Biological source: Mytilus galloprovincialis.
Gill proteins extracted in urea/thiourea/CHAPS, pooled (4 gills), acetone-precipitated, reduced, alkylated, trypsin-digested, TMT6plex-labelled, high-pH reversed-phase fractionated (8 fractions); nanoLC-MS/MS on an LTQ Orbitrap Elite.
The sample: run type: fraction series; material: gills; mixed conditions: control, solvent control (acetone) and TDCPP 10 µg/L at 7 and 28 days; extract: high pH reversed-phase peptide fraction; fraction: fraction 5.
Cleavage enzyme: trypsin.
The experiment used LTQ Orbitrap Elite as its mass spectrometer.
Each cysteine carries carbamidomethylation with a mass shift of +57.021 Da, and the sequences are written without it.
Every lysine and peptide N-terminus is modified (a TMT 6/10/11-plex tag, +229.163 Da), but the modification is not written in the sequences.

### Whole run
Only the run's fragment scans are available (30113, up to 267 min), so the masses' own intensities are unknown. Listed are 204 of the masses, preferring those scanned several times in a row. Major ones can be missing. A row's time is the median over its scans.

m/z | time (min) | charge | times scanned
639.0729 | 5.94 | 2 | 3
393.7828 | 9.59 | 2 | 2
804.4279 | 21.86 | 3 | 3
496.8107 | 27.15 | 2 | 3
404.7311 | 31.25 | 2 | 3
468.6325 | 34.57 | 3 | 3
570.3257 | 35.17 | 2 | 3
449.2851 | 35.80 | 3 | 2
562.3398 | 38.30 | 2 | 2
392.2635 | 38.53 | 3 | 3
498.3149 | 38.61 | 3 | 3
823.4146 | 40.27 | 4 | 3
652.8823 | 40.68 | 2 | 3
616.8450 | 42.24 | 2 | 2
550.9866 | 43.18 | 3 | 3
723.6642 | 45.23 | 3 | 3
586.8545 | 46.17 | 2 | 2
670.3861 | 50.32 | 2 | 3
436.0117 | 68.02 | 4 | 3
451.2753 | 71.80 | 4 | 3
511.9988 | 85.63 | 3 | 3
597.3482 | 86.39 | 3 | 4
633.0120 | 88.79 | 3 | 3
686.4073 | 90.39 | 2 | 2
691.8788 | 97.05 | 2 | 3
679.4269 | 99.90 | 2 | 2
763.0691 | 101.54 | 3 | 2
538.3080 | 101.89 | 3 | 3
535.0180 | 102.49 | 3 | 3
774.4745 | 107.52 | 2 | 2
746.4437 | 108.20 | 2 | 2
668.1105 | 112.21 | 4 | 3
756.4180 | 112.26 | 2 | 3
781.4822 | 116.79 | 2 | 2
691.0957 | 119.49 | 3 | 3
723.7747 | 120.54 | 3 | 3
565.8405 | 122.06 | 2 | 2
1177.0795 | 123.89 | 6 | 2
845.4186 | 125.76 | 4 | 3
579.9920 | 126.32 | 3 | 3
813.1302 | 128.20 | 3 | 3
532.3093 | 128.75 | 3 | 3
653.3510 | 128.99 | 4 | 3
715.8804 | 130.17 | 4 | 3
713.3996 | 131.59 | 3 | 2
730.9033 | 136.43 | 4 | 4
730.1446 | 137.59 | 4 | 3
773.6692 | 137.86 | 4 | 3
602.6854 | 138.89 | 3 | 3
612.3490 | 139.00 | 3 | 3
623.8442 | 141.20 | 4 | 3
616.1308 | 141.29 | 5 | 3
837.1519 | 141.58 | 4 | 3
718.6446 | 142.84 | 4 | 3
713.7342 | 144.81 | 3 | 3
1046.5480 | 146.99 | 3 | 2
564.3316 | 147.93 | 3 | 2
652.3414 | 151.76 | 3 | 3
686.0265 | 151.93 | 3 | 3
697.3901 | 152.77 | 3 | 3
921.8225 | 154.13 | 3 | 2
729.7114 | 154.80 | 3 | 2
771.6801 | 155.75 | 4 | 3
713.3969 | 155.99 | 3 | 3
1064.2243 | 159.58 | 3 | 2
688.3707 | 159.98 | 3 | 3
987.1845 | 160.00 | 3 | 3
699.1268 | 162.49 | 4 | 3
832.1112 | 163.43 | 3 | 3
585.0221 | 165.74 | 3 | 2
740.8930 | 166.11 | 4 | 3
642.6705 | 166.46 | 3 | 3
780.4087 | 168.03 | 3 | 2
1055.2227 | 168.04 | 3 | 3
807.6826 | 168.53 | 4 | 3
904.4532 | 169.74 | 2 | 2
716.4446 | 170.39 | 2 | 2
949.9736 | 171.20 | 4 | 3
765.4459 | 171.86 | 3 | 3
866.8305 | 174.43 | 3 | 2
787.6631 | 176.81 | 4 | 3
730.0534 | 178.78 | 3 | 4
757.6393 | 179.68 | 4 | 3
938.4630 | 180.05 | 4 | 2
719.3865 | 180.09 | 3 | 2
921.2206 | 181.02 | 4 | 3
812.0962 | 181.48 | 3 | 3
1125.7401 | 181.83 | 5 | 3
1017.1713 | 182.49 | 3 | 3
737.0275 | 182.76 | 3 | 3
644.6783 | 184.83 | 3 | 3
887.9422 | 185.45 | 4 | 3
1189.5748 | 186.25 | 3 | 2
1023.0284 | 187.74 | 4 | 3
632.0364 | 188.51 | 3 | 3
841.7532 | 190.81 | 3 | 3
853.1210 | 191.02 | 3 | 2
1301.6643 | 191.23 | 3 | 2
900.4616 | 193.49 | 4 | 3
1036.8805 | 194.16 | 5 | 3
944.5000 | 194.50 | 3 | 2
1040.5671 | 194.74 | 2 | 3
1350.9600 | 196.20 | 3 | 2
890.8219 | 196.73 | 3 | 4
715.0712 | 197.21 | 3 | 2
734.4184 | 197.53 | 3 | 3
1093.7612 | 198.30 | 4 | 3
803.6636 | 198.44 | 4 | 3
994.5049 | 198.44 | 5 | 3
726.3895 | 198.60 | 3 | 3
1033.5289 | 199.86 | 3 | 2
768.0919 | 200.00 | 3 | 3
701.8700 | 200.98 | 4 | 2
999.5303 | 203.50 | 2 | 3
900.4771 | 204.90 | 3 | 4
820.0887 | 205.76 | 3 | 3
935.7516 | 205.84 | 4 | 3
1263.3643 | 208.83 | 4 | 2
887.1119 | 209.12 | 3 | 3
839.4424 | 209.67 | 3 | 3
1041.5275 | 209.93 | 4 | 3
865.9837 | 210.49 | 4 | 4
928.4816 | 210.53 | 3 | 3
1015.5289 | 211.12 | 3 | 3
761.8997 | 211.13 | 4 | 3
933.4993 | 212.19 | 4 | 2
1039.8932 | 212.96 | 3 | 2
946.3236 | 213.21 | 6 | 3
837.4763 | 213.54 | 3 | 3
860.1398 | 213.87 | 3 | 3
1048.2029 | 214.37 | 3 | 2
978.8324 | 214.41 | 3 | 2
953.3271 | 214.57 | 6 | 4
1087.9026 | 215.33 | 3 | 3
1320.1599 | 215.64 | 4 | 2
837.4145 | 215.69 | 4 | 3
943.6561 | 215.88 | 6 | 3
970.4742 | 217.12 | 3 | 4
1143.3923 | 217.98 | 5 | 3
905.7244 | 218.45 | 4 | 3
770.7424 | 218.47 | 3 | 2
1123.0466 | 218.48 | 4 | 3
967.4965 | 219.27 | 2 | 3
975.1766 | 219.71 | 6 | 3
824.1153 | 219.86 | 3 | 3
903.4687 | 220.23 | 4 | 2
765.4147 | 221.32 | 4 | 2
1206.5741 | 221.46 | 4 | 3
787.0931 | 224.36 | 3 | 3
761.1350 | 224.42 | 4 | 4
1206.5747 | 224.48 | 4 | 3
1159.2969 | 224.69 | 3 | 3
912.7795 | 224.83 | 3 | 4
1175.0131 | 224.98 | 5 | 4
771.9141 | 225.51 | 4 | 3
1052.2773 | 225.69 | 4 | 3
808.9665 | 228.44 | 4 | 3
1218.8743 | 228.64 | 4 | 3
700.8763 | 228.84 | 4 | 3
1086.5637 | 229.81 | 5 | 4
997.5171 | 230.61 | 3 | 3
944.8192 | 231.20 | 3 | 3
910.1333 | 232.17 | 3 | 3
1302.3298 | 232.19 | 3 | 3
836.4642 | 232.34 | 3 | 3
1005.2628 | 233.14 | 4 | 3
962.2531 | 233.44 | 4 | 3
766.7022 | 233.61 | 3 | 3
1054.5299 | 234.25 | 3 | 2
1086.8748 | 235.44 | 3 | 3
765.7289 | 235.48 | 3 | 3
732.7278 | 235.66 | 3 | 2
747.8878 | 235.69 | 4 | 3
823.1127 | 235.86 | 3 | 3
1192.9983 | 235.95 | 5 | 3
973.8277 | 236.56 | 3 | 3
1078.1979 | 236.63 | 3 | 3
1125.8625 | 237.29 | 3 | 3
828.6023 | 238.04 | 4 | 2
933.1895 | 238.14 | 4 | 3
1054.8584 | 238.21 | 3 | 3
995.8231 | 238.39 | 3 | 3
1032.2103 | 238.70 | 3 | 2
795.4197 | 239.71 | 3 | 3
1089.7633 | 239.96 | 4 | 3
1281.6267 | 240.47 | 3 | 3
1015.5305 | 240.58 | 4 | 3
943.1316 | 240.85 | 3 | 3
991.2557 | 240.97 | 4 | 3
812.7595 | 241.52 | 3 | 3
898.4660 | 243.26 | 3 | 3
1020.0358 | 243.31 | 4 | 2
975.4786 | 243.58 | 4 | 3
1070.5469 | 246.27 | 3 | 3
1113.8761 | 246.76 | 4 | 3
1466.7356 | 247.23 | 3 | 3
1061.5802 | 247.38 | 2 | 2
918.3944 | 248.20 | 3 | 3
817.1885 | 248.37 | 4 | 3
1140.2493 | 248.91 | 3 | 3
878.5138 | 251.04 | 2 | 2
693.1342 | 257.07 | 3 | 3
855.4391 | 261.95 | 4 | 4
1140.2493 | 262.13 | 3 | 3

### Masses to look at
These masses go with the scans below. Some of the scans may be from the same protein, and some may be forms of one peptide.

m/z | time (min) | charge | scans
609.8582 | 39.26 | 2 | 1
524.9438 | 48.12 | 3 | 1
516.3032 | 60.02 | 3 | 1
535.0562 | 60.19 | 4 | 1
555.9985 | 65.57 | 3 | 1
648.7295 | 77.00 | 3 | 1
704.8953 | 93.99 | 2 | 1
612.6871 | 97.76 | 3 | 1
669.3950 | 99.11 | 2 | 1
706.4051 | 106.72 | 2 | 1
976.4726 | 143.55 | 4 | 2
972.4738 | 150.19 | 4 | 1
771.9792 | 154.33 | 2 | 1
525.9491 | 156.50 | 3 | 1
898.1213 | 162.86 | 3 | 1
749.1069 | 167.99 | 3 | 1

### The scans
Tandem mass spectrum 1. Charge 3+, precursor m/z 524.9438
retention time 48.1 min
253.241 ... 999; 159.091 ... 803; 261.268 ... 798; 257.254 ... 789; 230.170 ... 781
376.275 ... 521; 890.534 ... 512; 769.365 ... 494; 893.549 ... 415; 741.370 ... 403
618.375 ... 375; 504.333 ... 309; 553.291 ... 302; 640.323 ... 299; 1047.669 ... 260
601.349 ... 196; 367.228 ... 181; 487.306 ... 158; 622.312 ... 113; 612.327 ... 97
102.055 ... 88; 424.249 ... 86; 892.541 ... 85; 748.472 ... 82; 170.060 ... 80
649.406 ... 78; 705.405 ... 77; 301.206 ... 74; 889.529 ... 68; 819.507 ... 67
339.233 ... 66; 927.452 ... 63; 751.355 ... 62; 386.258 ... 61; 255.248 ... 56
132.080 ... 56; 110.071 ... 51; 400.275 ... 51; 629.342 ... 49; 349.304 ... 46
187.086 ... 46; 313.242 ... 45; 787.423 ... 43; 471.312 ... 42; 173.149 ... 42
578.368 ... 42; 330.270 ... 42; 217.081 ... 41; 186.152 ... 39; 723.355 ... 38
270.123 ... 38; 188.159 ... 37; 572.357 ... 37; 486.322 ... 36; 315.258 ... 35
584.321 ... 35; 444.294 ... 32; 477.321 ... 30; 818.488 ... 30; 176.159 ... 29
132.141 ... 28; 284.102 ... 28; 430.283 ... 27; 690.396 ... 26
Explained peaks:
376.275	y1 +K
504.333	y2 +Q
618.375	y3 +N
367.228	b1 +H
424.249	b2 +G
553.291	b3 +E
640.323	b4 +S
769.365	b5 +E
486.322	y2-H2O
487.306	y2-NH3
601.349	y3-NH3
787.423	y4-NH3
622.312	b4-H2O
751.355	b5-H2O
339.233	a1
612.327	a4
741.370	a5
102.055	imm. E
110.071	imm. H
159.091	imm. W
230.170	whole tag
Match: HGESEWNQK (99%)
Source protein: phosphoglycerate mutase (2,3-diphosphoglycerate-dependent) (MGAL_10B040287, A0A8B6FA55)

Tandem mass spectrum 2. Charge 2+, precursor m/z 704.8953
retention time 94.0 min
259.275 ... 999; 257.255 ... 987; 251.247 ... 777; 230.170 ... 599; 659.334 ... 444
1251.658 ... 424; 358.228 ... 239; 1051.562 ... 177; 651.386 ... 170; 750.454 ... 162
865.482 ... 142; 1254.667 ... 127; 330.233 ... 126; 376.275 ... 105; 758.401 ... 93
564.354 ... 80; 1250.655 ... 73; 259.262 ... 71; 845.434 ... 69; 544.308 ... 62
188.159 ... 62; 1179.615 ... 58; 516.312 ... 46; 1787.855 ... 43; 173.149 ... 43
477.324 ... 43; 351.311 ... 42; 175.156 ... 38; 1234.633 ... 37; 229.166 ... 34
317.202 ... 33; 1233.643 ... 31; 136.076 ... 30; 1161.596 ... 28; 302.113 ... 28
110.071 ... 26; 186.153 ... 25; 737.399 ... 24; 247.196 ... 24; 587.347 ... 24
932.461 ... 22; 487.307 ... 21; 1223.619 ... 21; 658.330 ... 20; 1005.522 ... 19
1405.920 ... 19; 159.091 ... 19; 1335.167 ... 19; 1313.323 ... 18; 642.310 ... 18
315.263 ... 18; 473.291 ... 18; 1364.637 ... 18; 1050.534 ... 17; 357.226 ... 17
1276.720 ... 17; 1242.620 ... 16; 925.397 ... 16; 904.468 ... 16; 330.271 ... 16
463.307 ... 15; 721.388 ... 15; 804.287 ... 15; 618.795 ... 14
Explained peaks:
376.275	y1 +K
477.324	y2 +T
564.354	y3 +S
651.386	y4 +S
750.454	y5 +V
865.482	y6 +D
1051.562	y7 +W
358.228	b1 +Q
544.308	b2 +W
659.334	b3 +D
758.401	b4 +V
845.434	b5 +S
932.461	b6 +S
642.310	b3-NH3
330.233	a1
516.312	a2
904.468	a6
159.091	imm. W
230.170	whole tag
Match: QWDVSSTK (99%)
Source protein: Eukaryotic translation initiation factor 3 subunit M (MGAL_10B009980, A0A8B6FAS4)

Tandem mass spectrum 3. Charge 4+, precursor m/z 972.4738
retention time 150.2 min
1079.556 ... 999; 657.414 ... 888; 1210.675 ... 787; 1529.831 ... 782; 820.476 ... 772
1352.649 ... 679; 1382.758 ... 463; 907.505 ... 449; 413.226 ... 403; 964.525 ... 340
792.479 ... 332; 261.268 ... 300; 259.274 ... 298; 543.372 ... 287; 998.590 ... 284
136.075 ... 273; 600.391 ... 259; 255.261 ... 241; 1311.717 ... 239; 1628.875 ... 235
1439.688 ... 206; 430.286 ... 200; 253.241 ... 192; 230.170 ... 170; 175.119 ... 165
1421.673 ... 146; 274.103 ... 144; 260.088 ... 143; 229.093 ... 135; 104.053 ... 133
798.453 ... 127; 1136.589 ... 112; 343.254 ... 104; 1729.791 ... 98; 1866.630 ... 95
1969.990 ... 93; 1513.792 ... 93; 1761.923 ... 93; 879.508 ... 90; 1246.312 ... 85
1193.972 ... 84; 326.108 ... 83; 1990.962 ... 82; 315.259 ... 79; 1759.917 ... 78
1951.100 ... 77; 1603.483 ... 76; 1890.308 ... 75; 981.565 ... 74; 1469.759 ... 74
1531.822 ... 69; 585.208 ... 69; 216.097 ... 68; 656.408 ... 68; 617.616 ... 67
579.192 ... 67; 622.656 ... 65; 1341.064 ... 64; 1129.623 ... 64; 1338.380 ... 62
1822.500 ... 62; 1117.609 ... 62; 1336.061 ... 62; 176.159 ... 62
Explained peaks:
175.119	y1 +R
413.226	y3 +TH
998.590	y6 +KLD
1210.675	y8 +PD
1311.717	y9 +T
1382.758	y10 +A
1529.831	y11 +F
1628.875	y12 +V
1759.917	y13 +M
343.254	b1 +L
430.286	b2 +S
543.372	b3 +I
600.391	b4 +G
657.414	b5 +G
820.476	b6 +Y
907.505	b7 +S
964.525	b8 +G
1079.556	b9 +D
1352.649	b12 +TGD
1439.688	b13 +S
981.565	y6-NH3
1969.990	y15-H2O
1421.673	b13-H2O
315.259	a1
792.479	a6
879.508	a7
216.097	int. SQ
229.093	int. NN
260.088	int. SGD
274.103	int. GDT
798.453	int. PDKLD
104.053	imm. M
136.075	imm. Y
230.170	whole tag
Match: LSIGGYSGDTGDSMSQNNNMVFATPDKLDTHR (99%)
Source protein: Fibrinogen-related protein 8 (A0A0C5Q4F6)

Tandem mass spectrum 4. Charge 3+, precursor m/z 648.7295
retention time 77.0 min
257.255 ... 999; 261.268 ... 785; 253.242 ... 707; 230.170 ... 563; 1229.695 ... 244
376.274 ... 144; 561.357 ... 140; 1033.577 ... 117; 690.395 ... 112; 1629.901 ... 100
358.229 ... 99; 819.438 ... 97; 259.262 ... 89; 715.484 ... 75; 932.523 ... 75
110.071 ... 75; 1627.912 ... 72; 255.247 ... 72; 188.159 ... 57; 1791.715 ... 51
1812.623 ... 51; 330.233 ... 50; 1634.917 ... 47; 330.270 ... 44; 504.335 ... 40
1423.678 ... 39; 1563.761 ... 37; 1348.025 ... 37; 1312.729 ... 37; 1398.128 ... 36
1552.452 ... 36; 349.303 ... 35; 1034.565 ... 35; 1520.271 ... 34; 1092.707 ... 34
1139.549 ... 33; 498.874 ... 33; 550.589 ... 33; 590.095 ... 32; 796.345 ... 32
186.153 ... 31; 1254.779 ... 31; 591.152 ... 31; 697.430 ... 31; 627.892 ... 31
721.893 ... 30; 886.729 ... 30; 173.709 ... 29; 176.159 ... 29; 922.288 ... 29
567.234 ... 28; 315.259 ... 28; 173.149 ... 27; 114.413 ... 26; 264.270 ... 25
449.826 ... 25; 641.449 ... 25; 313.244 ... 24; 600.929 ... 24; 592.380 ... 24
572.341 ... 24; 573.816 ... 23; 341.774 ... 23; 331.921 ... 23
Explained peaks:
376.274	y1 +K
504.335	y2 +Q
561.357	y3 +G
690.395	y4 +E
819.438	y5 +E
932.523	y6 +L
1033.577	y7 +T
1229.695	y9 +PV
358.229	b1 +Q
715.484	b2 +K
1254.779	b7
627.892	b7^2
330.233	a1
230.170	whole tag
Match: QKPVTLEEGQK (99%)
Source protein: Cell division control protein 42 (MGAL_10B055961, A0A8B6CKY7)

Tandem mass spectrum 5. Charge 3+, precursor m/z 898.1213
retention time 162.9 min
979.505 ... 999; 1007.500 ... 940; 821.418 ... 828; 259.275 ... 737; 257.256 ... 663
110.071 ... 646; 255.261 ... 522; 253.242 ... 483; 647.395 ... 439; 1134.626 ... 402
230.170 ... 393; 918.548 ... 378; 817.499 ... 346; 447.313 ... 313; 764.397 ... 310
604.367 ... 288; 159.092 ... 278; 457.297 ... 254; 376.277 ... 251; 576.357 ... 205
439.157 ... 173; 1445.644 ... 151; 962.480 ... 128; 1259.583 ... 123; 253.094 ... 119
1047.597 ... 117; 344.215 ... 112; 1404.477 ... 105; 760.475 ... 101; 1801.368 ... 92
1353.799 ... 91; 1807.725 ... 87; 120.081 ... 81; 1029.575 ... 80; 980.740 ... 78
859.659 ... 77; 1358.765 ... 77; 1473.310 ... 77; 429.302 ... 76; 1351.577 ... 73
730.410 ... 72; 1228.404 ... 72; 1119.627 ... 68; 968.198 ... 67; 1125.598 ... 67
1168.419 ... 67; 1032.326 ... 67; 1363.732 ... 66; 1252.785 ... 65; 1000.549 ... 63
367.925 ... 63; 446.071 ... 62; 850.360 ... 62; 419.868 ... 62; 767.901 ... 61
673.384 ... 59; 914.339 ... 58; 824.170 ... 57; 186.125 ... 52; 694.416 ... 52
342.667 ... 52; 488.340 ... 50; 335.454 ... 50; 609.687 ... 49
Explained peaks:
376.277	y1 +K
447.313	y2 +A
576.357	y3 +E
647.395	y4 +A
760.475	y5 +L
817.499	y6 +G
918.548	y7 +T
1047.597	y8 +E
1134.626	y9 +S
344.215	b1 +N
457.297	b2 +L
604.367	b3 +F
764.397	b4 +C
821.418	b5 +G
1007.500	b6 +W
1259.583	b8 +HD
1445.644	b10 +AD
1029.575	y8-H2O
429.302	a2
979.505	a6
253.094	int. HD
439.157	int. HDAD
110.071	imm. H
120.081	imm. F
159.092	imm. W
230.170	whole tag
Match: NLFCGWHDADLSETGLAEAK (99%)
Source protein: phosphoglycerate mutase (2,3-diphosphoglycerate-dependent) (MGAL_10B040287, A0A8B6FA55)

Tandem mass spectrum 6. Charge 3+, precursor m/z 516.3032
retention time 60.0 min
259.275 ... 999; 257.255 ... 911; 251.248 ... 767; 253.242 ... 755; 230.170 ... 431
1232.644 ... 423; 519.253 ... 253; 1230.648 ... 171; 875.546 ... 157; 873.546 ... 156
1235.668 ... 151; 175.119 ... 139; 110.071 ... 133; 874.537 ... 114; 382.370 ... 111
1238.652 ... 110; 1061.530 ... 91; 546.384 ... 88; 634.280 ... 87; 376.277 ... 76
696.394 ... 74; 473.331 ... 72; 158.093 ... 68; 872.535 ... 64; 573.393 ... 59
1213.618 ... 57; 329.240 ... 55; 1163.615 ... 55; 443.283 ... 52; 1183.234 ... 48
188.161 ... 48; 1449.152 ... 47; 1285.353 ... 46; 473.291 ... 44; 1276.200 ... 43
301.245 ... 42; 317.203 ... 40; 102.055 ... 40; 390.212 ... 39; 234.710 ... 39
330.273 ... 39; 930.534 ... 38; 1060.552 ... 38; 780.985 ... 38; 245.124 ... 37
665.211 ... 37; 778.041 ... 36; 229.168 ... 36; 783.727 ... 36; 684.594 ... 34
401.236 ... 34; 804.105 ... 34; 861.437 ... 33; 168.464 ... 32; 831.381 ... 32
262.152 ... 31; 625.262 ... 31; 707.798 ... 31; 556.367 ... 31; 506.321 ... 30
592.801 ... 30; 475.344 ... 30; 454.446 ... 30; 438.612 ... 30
Explained peaks:
175.119	y1 +R
262.152	y2 +S
390.212	y3 +Q
519.253	y4 +E
634.280	y5 +D
329.240	b1 +V
443.283	b2 +N
556.367	b3 +L
158.093	y1-NH3
245.124	y2-NH3
506.321	b5-NH3^2
301.245	a1
102.055	imm. E
230.170	whole tag
Match: VNLKDEQSR (90%)
Source protein: Protein scribble (MGAL_10B085492, A0A8B6F0T3)

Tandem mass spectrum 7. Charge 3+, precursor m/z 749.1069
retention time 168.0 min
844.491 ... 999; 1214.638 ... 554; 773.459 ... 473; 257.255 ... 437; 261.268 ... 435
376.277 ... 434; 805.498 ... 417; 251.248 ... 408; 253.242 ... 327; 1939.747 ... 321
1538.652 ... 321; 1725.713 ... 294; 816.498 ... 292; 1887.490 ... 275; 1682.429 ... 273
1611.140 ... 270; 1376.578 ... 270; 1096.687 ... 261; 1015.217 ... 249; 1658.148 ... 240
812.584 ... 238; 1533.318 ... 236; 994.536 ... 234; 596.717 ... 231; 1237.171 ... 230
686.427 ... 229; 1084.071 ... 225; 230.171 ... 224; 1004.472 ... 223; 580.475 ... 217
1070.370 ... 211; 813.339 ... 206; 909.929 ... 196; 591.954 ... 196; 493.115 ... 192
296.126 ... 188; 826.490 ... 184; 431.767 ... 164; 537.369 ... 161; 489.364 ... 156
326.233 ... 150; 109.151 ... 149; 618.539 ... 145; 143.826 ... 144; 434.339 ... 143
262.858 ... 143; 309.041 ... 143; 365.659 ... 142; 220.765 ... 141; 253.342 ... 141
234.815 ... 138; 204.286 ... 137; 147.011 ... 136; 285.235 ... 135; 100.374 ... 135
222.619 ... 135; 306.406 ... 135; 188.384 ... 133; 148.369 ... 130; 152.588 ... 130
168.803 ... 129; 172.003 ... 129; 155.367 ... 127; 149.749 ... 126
Explained peaks:
376.277	y1 +K
489.364	y2 +I
805.498	y5 +NTT
686.427	b4
773.459	b5 +S
844.491	b6 +A
1214.638	b10
826.490	b6-H2O
816.498	a6
230.171	whole tag
Match: LITESAPDTGLLNTTIK (90%)
Source protein: Isochorismatase-like domain-containing protein (MGAL_10B061133, A0A8B6F7A2)

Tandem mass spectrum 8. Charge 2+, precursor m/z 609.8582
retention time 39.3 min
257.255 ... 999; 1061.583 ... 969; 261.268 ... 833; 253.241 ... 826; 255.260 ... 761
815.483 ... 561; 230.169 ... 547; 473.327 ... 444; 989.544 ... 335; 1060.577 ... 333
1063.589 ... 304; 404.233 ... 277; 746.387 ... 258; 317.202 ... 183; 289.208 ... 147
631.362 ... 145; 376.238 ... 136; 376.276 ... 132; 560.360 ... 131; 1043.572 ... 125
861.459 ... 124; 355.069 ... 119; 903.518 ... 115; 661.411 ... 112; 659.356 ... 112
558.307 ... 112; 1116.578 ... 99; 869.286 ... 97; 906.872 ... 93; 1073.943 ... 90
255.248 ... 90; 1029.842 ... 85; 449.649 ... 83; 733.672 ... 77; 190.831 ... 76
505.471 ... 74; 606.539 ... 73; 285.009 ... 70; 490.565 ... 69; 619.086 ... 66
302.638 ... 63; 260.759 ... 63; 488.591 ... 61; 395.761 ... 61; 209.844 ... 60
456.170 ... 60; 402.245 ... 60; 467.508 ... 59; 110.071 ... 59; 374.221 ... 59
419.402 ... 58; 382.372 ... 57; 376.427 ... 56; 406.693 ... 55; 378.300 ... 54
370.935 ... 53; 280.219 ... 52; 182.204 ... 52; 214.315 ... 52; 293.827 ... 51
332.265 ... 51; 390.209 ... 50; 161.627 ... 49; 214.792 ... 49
Explained peaks:
376.276	y1 +K
473.327	y2 +P
560.360	y3 +S
661.411	y4 +T
815.483	y6 +PG
317.202	b1 +S
404.233	b2 +S
558.307	b4 +PG
659.356	b5 +T
746.387	b6 +S
289.208	a1
376.238	a2
631.362	a5
230.169	whole tag
Match: SSPGTSPK (99%)
Source protein: Protein scribble (MGAL_10B085492, A0A8B6F0T3)

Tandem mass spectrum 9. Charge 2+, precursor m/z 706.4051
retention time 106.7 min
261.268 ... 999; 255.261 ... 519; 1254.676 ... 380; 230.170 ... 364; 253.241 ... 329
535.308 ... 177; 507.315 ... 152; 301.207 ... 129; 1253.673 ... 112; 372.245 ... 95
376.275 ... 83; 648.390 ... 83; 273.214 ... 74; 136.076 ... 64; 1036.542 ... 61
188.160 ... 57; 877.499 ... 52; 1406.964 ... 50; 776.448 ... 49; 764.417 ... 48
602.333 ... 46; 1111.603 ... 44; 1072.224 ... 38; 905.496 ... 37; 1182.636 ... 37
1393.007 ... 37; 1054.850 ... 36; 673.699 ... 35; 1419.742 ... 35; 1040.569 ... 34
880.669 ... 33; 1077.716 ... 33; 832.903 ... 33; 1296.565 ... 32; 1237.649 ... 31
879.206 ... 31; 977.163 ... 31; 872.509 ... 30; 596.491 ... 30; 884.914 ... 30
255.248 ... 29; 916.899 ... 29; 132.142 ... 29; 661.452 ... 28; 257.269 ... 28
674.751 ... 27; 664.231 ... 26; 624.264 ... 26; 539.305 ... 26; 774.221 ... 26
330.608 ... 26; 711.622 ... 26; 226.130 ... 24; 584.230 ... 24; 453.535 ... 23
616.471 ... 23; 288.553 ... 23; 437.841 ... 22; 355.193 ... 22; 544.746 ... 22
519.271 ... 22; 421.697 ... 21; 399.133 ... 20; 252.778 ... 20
Explained peaks:
376.275	y1 +K
507.315	y2 +M
764.417	y4 +QE
877.499	y5 +I
1040.569	y6 +Y
1111.603	y7 +A
301.207	b1 +A
372.245	b2 +A
535.308	b3 +Y
648.390	b4 +I
776.448	b5 +Q
905.496	b6 +E
1036.542	b7 +M
273.214	a1
136.076	imm. Y
230.170	whole tag
Match: AAYIQEMK (99%)
Source protein: Uncharacterized protein (MGAL_10B063474, A0A8B6DMY0)

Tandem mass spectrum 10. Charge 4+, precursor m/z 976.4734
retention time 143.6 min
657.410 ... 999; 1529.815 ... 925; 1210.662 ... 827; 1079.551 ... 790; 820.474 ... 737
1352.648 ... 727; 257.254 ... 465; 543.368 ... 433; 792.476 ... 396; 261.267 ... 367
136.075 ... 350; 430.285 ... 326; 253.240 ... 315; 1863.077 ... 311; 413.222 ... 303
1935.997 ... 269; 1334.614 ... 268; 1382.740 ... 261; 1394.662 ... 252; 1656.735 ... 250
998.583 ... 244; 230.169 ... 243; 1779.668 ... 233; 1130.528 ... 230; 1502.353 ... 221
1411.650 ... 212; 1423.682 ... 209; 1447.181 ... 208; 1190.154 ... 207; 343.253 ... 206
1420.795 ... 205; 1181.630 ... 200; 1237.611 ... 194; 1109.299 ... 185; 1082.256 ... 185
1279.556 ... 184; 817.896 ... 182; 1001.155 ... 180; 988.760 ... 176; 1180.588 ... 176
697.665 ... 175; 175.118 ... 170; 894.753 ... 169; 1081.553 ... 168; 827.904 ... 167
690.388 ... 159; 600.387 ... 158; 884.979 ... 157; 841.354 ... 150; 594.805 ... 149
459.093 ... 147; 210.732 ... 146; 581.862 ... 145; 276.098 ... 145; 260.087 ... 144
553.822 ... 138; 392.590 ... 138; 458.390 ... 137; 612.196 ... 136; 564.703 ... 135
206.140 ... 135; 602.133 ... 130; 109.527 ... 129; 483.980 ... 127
Compared with scan 3, this peptide measures about 16.00 Da heavier. The peaks in common include scan 3's b9, b12, y1, y3, y6, y8, y10 and y11.
Explained peaks:
175.118	y1 +R
413.222	y3 +TH
998.583	y6 +KLD
1210.662	y8 +PD
1382.740	y10 +AT
1529.815	y11 +F
343.253	b1 +L
430.285	b2 +S
543.368	b3 +I
600.387	b4 +G
657.410	b5 +G
820.474	b6 +Y
1079.551	b9 +SGD
1180.588	b10 +T
1237.611	b11 +G
1352.648	b12 +D
1334.614	b12-H2O
792.476	a6
260.087	int. SGD
136.075	imm. Y
230.169	whole tag
Match: LSIGGYSGDTGDSM[+15.9949]SQNNNMVFATPDKLDTHR (50%) / LSIGGYSGDTGDSMSQNNNM[+15.9949]VFATPDKLDTHR (50%)
Source protein: Fibrinogen-related protein 8 (A0A0C5Q4F6)

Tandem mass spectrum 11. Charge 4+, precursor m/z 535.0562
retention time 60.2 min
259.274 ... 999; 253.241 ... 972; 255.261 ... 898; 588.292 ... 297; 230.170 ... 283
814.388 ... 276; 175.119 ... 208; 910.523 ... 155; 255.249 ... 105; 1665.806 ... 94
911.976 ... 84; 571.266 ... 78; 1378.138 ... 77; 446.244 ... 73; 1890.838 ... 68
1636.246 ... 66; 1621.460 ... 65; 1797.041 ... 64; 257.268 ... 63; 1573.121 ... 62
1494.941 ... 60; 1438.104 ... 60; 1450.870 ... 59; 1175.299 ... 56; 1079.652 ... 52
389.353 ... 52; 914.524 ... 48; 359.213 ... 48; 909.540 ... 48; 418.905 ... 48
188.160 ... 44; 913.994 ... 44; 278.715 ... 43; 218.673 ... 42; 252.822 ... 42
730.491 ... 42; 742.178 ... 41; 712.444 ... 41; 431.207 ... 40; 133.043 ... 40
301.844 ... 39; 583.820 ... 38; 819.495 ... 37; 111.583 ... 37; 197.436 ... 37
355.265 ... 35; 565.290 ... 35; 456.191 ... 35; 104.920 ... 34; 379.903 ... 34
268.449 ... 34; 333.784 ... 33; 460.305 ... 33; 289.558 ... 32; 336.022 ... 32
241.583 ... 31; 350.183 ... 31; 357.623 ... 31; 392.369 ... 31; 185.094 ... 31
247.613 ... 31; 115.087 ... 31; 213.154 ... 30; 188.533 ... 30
Explained peaks:
175.119	y1 +R
588.292	y5
814.388	y7 +PE
359.213	b1 +E
446.244	b2 +S
571.266	y5-NH3
133.043	imm. C(cam)
230.170	whole tag
Match: ESYKKPEPCGVR (80%) / none of these (20%)
Source protein: Sperm-associated antigen 8 (MGAL_10B089814, A0A8B6HUQ2), if the peptide is right

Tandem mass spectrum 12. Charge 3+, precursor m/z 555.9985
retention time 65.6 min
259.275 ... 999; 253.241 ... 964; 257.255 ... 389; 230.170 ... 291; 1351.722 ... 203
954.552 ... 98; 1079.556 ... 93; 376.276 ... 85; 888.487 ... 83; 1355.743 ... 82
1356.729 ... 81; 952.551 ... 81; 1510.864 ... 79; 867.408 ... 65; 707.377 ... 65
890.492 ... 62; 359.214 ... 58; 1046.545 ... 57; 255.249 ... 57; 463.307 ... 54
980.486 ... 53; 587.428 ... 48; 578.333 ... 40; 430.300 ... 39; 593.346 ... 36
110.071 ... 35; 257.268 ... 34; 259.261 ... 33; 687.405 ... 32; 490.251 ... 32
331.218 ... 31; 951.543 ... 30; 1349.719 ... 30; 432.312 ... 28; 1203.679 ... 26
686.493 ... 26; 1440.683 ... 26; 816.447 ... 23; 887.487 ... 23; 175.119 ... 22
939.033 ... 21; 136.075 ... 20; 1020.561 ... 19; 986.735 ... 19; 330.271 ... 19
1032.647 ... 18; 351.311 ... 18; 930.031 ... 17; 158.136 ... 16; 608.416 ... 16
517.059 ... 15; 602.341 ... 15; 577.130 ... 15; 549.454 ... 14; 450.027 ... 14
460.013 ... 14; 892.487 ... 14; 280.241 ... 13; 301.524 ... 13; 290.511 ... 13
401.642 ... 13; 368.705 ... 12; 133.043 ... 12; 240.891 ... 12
Explained peaks:
376.276	y1 +K
463.307	y2 +S
578.333	y3 +D
707.377	y4 +E
867.408	y5 +C
980.486	y6 +I
1079.556	y7 +V
587.428	b1 +K
686.493	b2 +V
1203.679	b6
602.341	b6^2
133.043	imm. C(cam)
230.170	whole tag
Match: KVICEDSK (90%)
Source protein: Uncharacterized protein (MGAL_10B052221, A0A8B6EBH7)

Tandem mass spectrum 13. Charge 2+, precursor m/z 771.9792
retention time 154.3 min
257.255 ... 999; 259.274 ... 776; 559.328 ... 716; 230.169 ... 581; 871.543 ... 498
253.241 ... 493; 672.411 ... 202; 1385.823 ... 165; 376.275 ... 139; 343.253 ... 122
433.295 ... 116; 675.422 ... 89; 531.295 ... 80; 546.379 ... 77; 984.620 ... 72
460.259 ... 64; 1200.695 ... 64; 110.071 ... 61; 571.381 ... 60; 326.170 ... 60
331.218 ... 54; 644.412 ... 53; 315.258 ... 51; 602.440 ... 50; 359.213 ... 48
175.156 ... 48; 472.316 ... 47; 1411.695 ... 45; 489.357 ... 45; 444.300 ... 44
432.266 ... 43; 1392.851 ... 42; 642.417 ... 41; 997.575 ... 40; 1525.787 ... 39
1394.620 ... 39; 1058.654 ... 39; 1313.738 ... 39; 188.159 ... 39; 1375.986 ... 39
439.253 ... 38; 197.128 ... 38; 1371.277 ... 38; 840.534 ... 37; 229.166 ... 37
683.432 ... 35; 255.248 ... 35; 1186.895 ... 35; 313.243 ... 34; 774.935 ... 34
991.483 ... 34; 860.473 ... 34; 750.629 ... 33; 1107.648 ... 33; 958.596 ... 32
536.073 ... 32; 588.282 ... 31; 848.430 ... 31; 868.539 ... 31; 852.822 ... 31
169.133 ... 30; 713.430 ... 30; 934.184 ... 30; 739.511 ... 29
Explained peaks:
376.275	y1 +K
433.295	y2 +G
546.379	y3 +I
675.422	y4 +E
871.543	y6 +PV
984.620	y7 +I
1200.695	y9 +TD
343.253	b1 +L
444.300	b2 +T
559.328	b3 +D
672.411	b4 +I
868.539	b6 +PV
997.575	b7 +E
315.258	a1
644.412	a4
840.534	a6
326.170	int. DIP
439.253	int. IPVE
230.169	whole tag
Match: LTDIPVEIGK (99%)
Source protein: Protein scribble (MGAL_10B085492, A0A8B6F0T3)

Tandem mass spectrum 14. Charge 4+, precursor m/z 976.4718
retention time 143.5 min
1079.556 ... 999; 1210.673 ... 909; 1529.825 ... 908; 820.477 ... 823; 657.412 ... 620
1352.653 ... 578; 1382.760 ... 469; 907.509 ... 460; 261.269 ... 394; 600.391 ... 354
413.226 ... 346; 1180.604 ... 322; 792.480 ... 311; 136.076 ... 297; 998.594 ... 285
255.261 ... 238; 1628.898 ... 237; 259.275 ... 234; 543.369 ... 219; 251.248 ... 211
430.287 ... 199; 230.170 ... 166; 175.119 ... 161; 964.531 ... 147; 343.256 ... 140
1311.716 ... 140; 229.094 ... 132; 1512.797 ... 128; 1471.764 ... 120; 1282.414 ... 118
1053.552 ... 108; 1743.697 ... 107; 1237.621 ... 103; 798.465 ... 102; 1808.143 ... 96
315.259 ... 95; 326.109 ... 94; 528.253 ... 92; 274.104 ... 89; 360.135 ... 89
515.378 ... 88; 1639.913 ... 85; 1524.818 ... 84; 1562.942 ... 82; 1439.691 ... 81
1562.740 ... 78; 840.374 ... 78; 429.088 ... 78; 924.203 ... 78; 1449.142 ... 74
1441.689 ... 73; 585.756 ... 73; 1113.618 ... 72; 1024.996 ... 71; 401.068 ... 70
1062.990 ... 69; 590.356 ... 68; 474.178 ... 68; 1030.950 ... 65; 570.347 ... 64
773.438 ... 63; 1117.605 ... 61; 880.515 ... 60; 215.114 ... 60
Against scan 3, this peptide measures about 15.99 Da heavier. The peaks in common include that scan's y1, y3, y6, y8, y9, y10, y11 and y12.
Explained peaks:
175.119	y1 +R
413.226	y3 +TH
528.253	y4 +D
998.594	y6 +KL
1113.618	y7 +D
1210.673	y8 +P
1311.716	y9 +T
1382.760	y10 +A
1529.825	y11 +F
1628.898	y12 +V
343.256	b1 +L
430.287	b2 +S
543.369	b3 +I
600.391	b4 +G
657.412	b5 +G
820.477	b6 +Y
907.509	b7 +S
964.531	b8 +G
1079.556	b9 +D
1180.604	b10 +T
1237.621	b11 +G
1352.653	b12 +D
1439.691	b13 +S
1512.797	y11-NH3
315.259	a1
515.378	a3
792.480	a6
229.094	int. NN
274.104	int. GDT
360.135	int. NNM
474.178	int. NNNM
570.347	int. PDK
136.076	imm. Y
230.170	whole tag
Match: LSIGGYSGDTGDSM[+15.9949]SQNNNMVFATPDKLDTHR (60%) / LSIGGYSGDTGDSMSQNNNM[+15.9949]VFATPDKLDTHR (40%)
Source protein: Fibrinogen-related protein 8 (A0A0C5Q4F6)

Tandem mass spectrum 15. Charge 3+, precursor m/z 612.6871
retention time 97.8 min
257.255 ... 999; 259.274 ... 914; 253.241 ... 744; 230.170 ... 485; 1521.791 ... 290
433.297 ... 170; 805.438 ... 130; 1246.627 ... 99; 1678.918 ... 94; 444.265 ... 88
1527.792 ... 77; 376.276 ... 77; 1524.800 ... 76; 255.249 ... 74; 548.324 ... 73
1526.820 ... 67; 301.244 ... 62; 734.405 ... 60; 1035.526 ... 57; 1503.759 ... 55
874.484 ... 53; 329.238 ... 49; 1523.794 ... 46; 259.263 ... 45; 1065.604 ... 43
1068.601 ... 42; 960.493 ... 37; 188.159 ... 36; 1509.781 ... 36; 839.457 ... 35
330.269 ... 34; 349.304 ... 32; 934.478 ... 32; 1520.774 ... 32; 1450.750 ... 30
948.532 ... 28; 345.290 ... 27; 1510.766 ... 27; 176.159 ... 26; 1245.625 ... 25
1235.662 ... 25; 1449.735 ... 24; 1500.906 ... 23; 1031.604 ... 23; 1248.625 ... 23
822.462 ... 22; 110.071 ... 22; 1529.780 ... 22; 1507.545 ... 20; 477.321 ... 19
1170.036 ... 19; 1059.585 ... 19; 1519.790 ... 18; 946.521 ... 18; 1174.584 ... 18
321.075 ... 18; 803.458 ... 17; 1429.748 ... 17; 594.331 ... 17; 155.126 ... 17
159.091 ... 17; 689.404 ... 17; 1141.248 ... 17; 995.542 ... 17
Explained peaks:
376.276	y1 +K
433.297	y2 +G
548.324	y3 +D
734.405	y4 +W
805.438	y5 +A
934.478	y6 +E
1035.526	y7 +T
329.238	b1 +V
444.265	b2 +D
1031.604	b5 +KTE
301.244	a1
159.091	imm. W
230.170	whole tag
Match: VDKTEAWDGK (90%)
Source protein: protein disulfide-isomerase (MGAL_10B043772, A0A8B6FXU3)

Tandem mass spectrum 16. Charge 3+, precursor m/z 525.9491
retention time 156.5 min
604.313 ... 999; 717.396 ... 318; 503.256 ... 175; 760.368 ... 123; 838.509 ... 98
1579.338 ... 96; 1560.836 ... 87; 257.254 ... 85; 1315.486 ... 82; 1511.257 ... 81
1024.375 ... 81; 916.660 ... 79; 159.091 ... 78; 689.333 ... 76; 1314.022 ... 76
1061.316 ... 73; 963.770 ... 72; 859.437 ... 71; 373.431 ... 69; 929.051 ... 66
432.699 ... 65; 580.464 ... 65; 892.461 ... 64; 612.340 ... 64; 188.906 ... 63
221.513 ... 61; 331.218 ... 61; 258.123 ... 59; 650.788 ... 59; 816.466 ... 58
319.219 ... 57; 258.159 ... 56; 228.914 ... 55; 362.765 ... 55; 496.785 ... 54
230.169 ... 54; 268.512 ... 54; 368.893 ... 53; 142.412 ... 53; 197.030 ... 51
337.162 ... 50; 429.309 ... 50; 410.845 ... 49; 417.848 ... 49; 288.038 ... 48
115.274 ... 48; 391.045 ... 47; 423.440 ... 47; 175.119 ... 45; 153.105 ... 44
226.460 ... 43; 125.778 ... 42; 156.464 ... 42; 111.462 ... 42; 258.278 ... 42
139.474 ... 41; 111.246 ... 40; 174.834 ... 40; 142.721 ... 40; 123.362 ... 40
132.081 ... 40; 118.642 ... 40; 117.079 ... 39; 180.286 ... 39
Explained peaks:
175.119	y1 +R
503.256	y4 +VND
689.333	y5 +W
760.368	y6 +A
859.437	y7 +V
331.218	b1 +T
604.313	b4 +ASD
717.396	b5 +I
816.466	b6 +V
159.091	imm. W
230.169	whole tag
Match: TASDIVAWVNDR (99%)
Source protein: protein disulfide-isomerase (MGAL_10B043772, A0A8B6FXU3)

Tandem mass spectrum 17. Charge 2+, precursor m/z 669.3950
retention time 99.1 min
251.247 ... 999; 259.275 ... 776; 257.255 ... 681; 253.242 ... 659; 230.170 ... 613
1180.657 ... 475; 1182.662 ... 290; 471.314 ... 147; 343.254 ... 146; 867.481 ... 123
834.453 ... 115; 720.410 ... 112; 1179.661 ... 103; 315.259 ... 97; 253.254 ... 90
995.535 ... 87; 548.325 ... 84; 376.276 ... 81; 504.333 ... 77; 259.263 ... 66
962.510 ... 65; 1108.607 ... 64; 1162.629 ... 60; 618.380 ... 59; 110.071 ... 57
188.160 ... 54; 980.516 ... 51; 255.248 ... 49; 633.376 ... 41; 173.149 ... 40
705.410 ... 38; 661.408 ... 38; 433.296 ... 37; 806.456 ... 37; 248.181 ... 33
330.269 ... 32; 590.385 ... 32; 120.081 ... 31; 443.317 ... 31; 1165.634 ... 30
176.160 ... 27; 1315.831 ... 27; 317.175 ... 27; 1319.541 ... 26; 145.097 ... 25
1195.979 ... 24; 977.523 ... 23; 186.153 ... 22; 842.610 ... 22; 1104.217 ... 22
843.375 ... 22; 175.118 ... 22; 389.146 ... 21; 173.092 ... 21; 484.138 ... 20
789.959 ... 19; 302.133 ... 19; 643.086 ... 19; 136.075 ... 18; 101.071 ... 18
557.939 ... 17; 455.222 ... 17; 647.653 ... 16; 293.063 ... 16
Explained peaks:
376.276	y1 +K
504.333	y2 +Q
633.376	y3 +E
720.410	y4 +S
867.481	y5 +F
995.535	y6 +Q
343.254	b1 +L
471.314	b2 +Q
618.380	b3 +F
705.410	b4 +S
834.453	b5 +E
962.510	b6 +Q
977.523	y6-H2O
315.259	a1
443.317	a2
590.385	a3
806.456	a5
101.071	imm. Q
120.081	imm. F
230.170	whole tag
Match: LQFSEQK (99%)
Source protein: Kinesin light chain (MGAL_10B060808, A0A8B6EMM2)

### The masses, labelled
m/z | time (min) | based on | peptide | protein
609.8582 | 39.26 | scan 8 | SSPGTSPK | Protein scribble (A0A8B6F0T3)
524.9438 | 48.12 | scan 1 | HGESEWNQK | phosphoglycerate mutase (2,3-diphosphoglycerate-dependent) (A0A8B6FA55)
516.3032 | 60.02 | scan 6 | VNLKDEQSR | Protein scribble (A0A8B6F0T3)
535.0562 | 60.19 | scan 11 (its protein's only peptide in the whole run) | ESYKKPEPCGVR (uncertain) | Sperm-associated antigen 8 (A0A8B6HUQ2), if the peptide is right (rests on one peptide)
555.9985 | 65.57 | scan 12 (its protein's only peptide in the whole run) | KVICEDSK | Uncharacterized protein (A0A8B6EBH7) (rests on one peptide)
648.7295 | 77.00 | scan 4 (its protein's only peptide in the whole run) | QKPVTLEEGQK | Cell division control protein 42 (A0A8B6CKY7) (rests on one peptide)
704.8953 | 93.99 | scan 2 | QWDVSSTK | Eukaryotic translation initiation factor 3 subunit M (A0A8B6FAS4)
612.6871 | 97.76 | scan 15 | VDKTEAWDGK | protein disulfide-isomerase (A0A8B6FXU3)
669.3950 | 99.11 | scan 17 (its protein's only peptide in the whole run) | LQFSEQK | Kinesin light chain (A0A8B6EMM2) (rests on one peptide)
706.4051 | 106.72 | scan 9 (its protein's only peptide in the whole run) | AAYIQEMK | Uncharacterized protein (A0A8B6DMY0) (rests on one peptide)
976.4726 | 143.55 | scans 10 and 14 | LSIGGYSGDTGDSM[+15.9949]SQNNNMVFATPDKLDTHR (site uncertain) | Fibrinogen-related protein 8 (A0A0C5Q4F6)
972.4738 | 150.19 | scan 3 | LSIGGYSGDTGDSMSQNNNMVFATPDKLDTHR | Fibrinogen-related protein 8 (A0A0C5Q4F6)
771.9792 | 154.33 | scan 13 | LTDIPVEIGK | Protein scribble (A0A8B6F0T3)
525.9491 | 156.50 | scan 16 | TASDIVAWVNDR | protein disulfide-isomerase (A0A8B6FXU3)
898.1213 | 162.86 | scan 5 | NLFCGWHDADLSETGLAEAK | phosphoglycerate mutase (2,3-diphosphoglycerate-dependent) (A0A8B6FA55)
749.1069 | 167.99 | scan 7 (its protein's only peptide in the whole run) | LITESAPDTGLLNTTIK | Isochorismatase-like domain-containing protein (A0A8B6F7A2) (rests on one peptide)

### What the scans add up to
- Scans 1 and 5: 2 peptides of phosphoglycerate mutase (2,3-diphosphoglycerate-dependent) (MGAL_10B040287, A0A8B6FA55). These scans cover residues 11-39 of its 251 residues.
- Scans 6, 8 and 13: 3 peptides of Protein scribble (MGAL_10B085492, A0A8B6F0T3). These scans cover residues 110-119, 462-470 and 1305-1312 of its 1525 residues.
- Scans 15 and 16: 2 peptides of protein disulfide-isomerase (MGAL_10B043772, A0A8B6FXU3). These scans cover residues 216-227 and 374-383 of its 407 residues.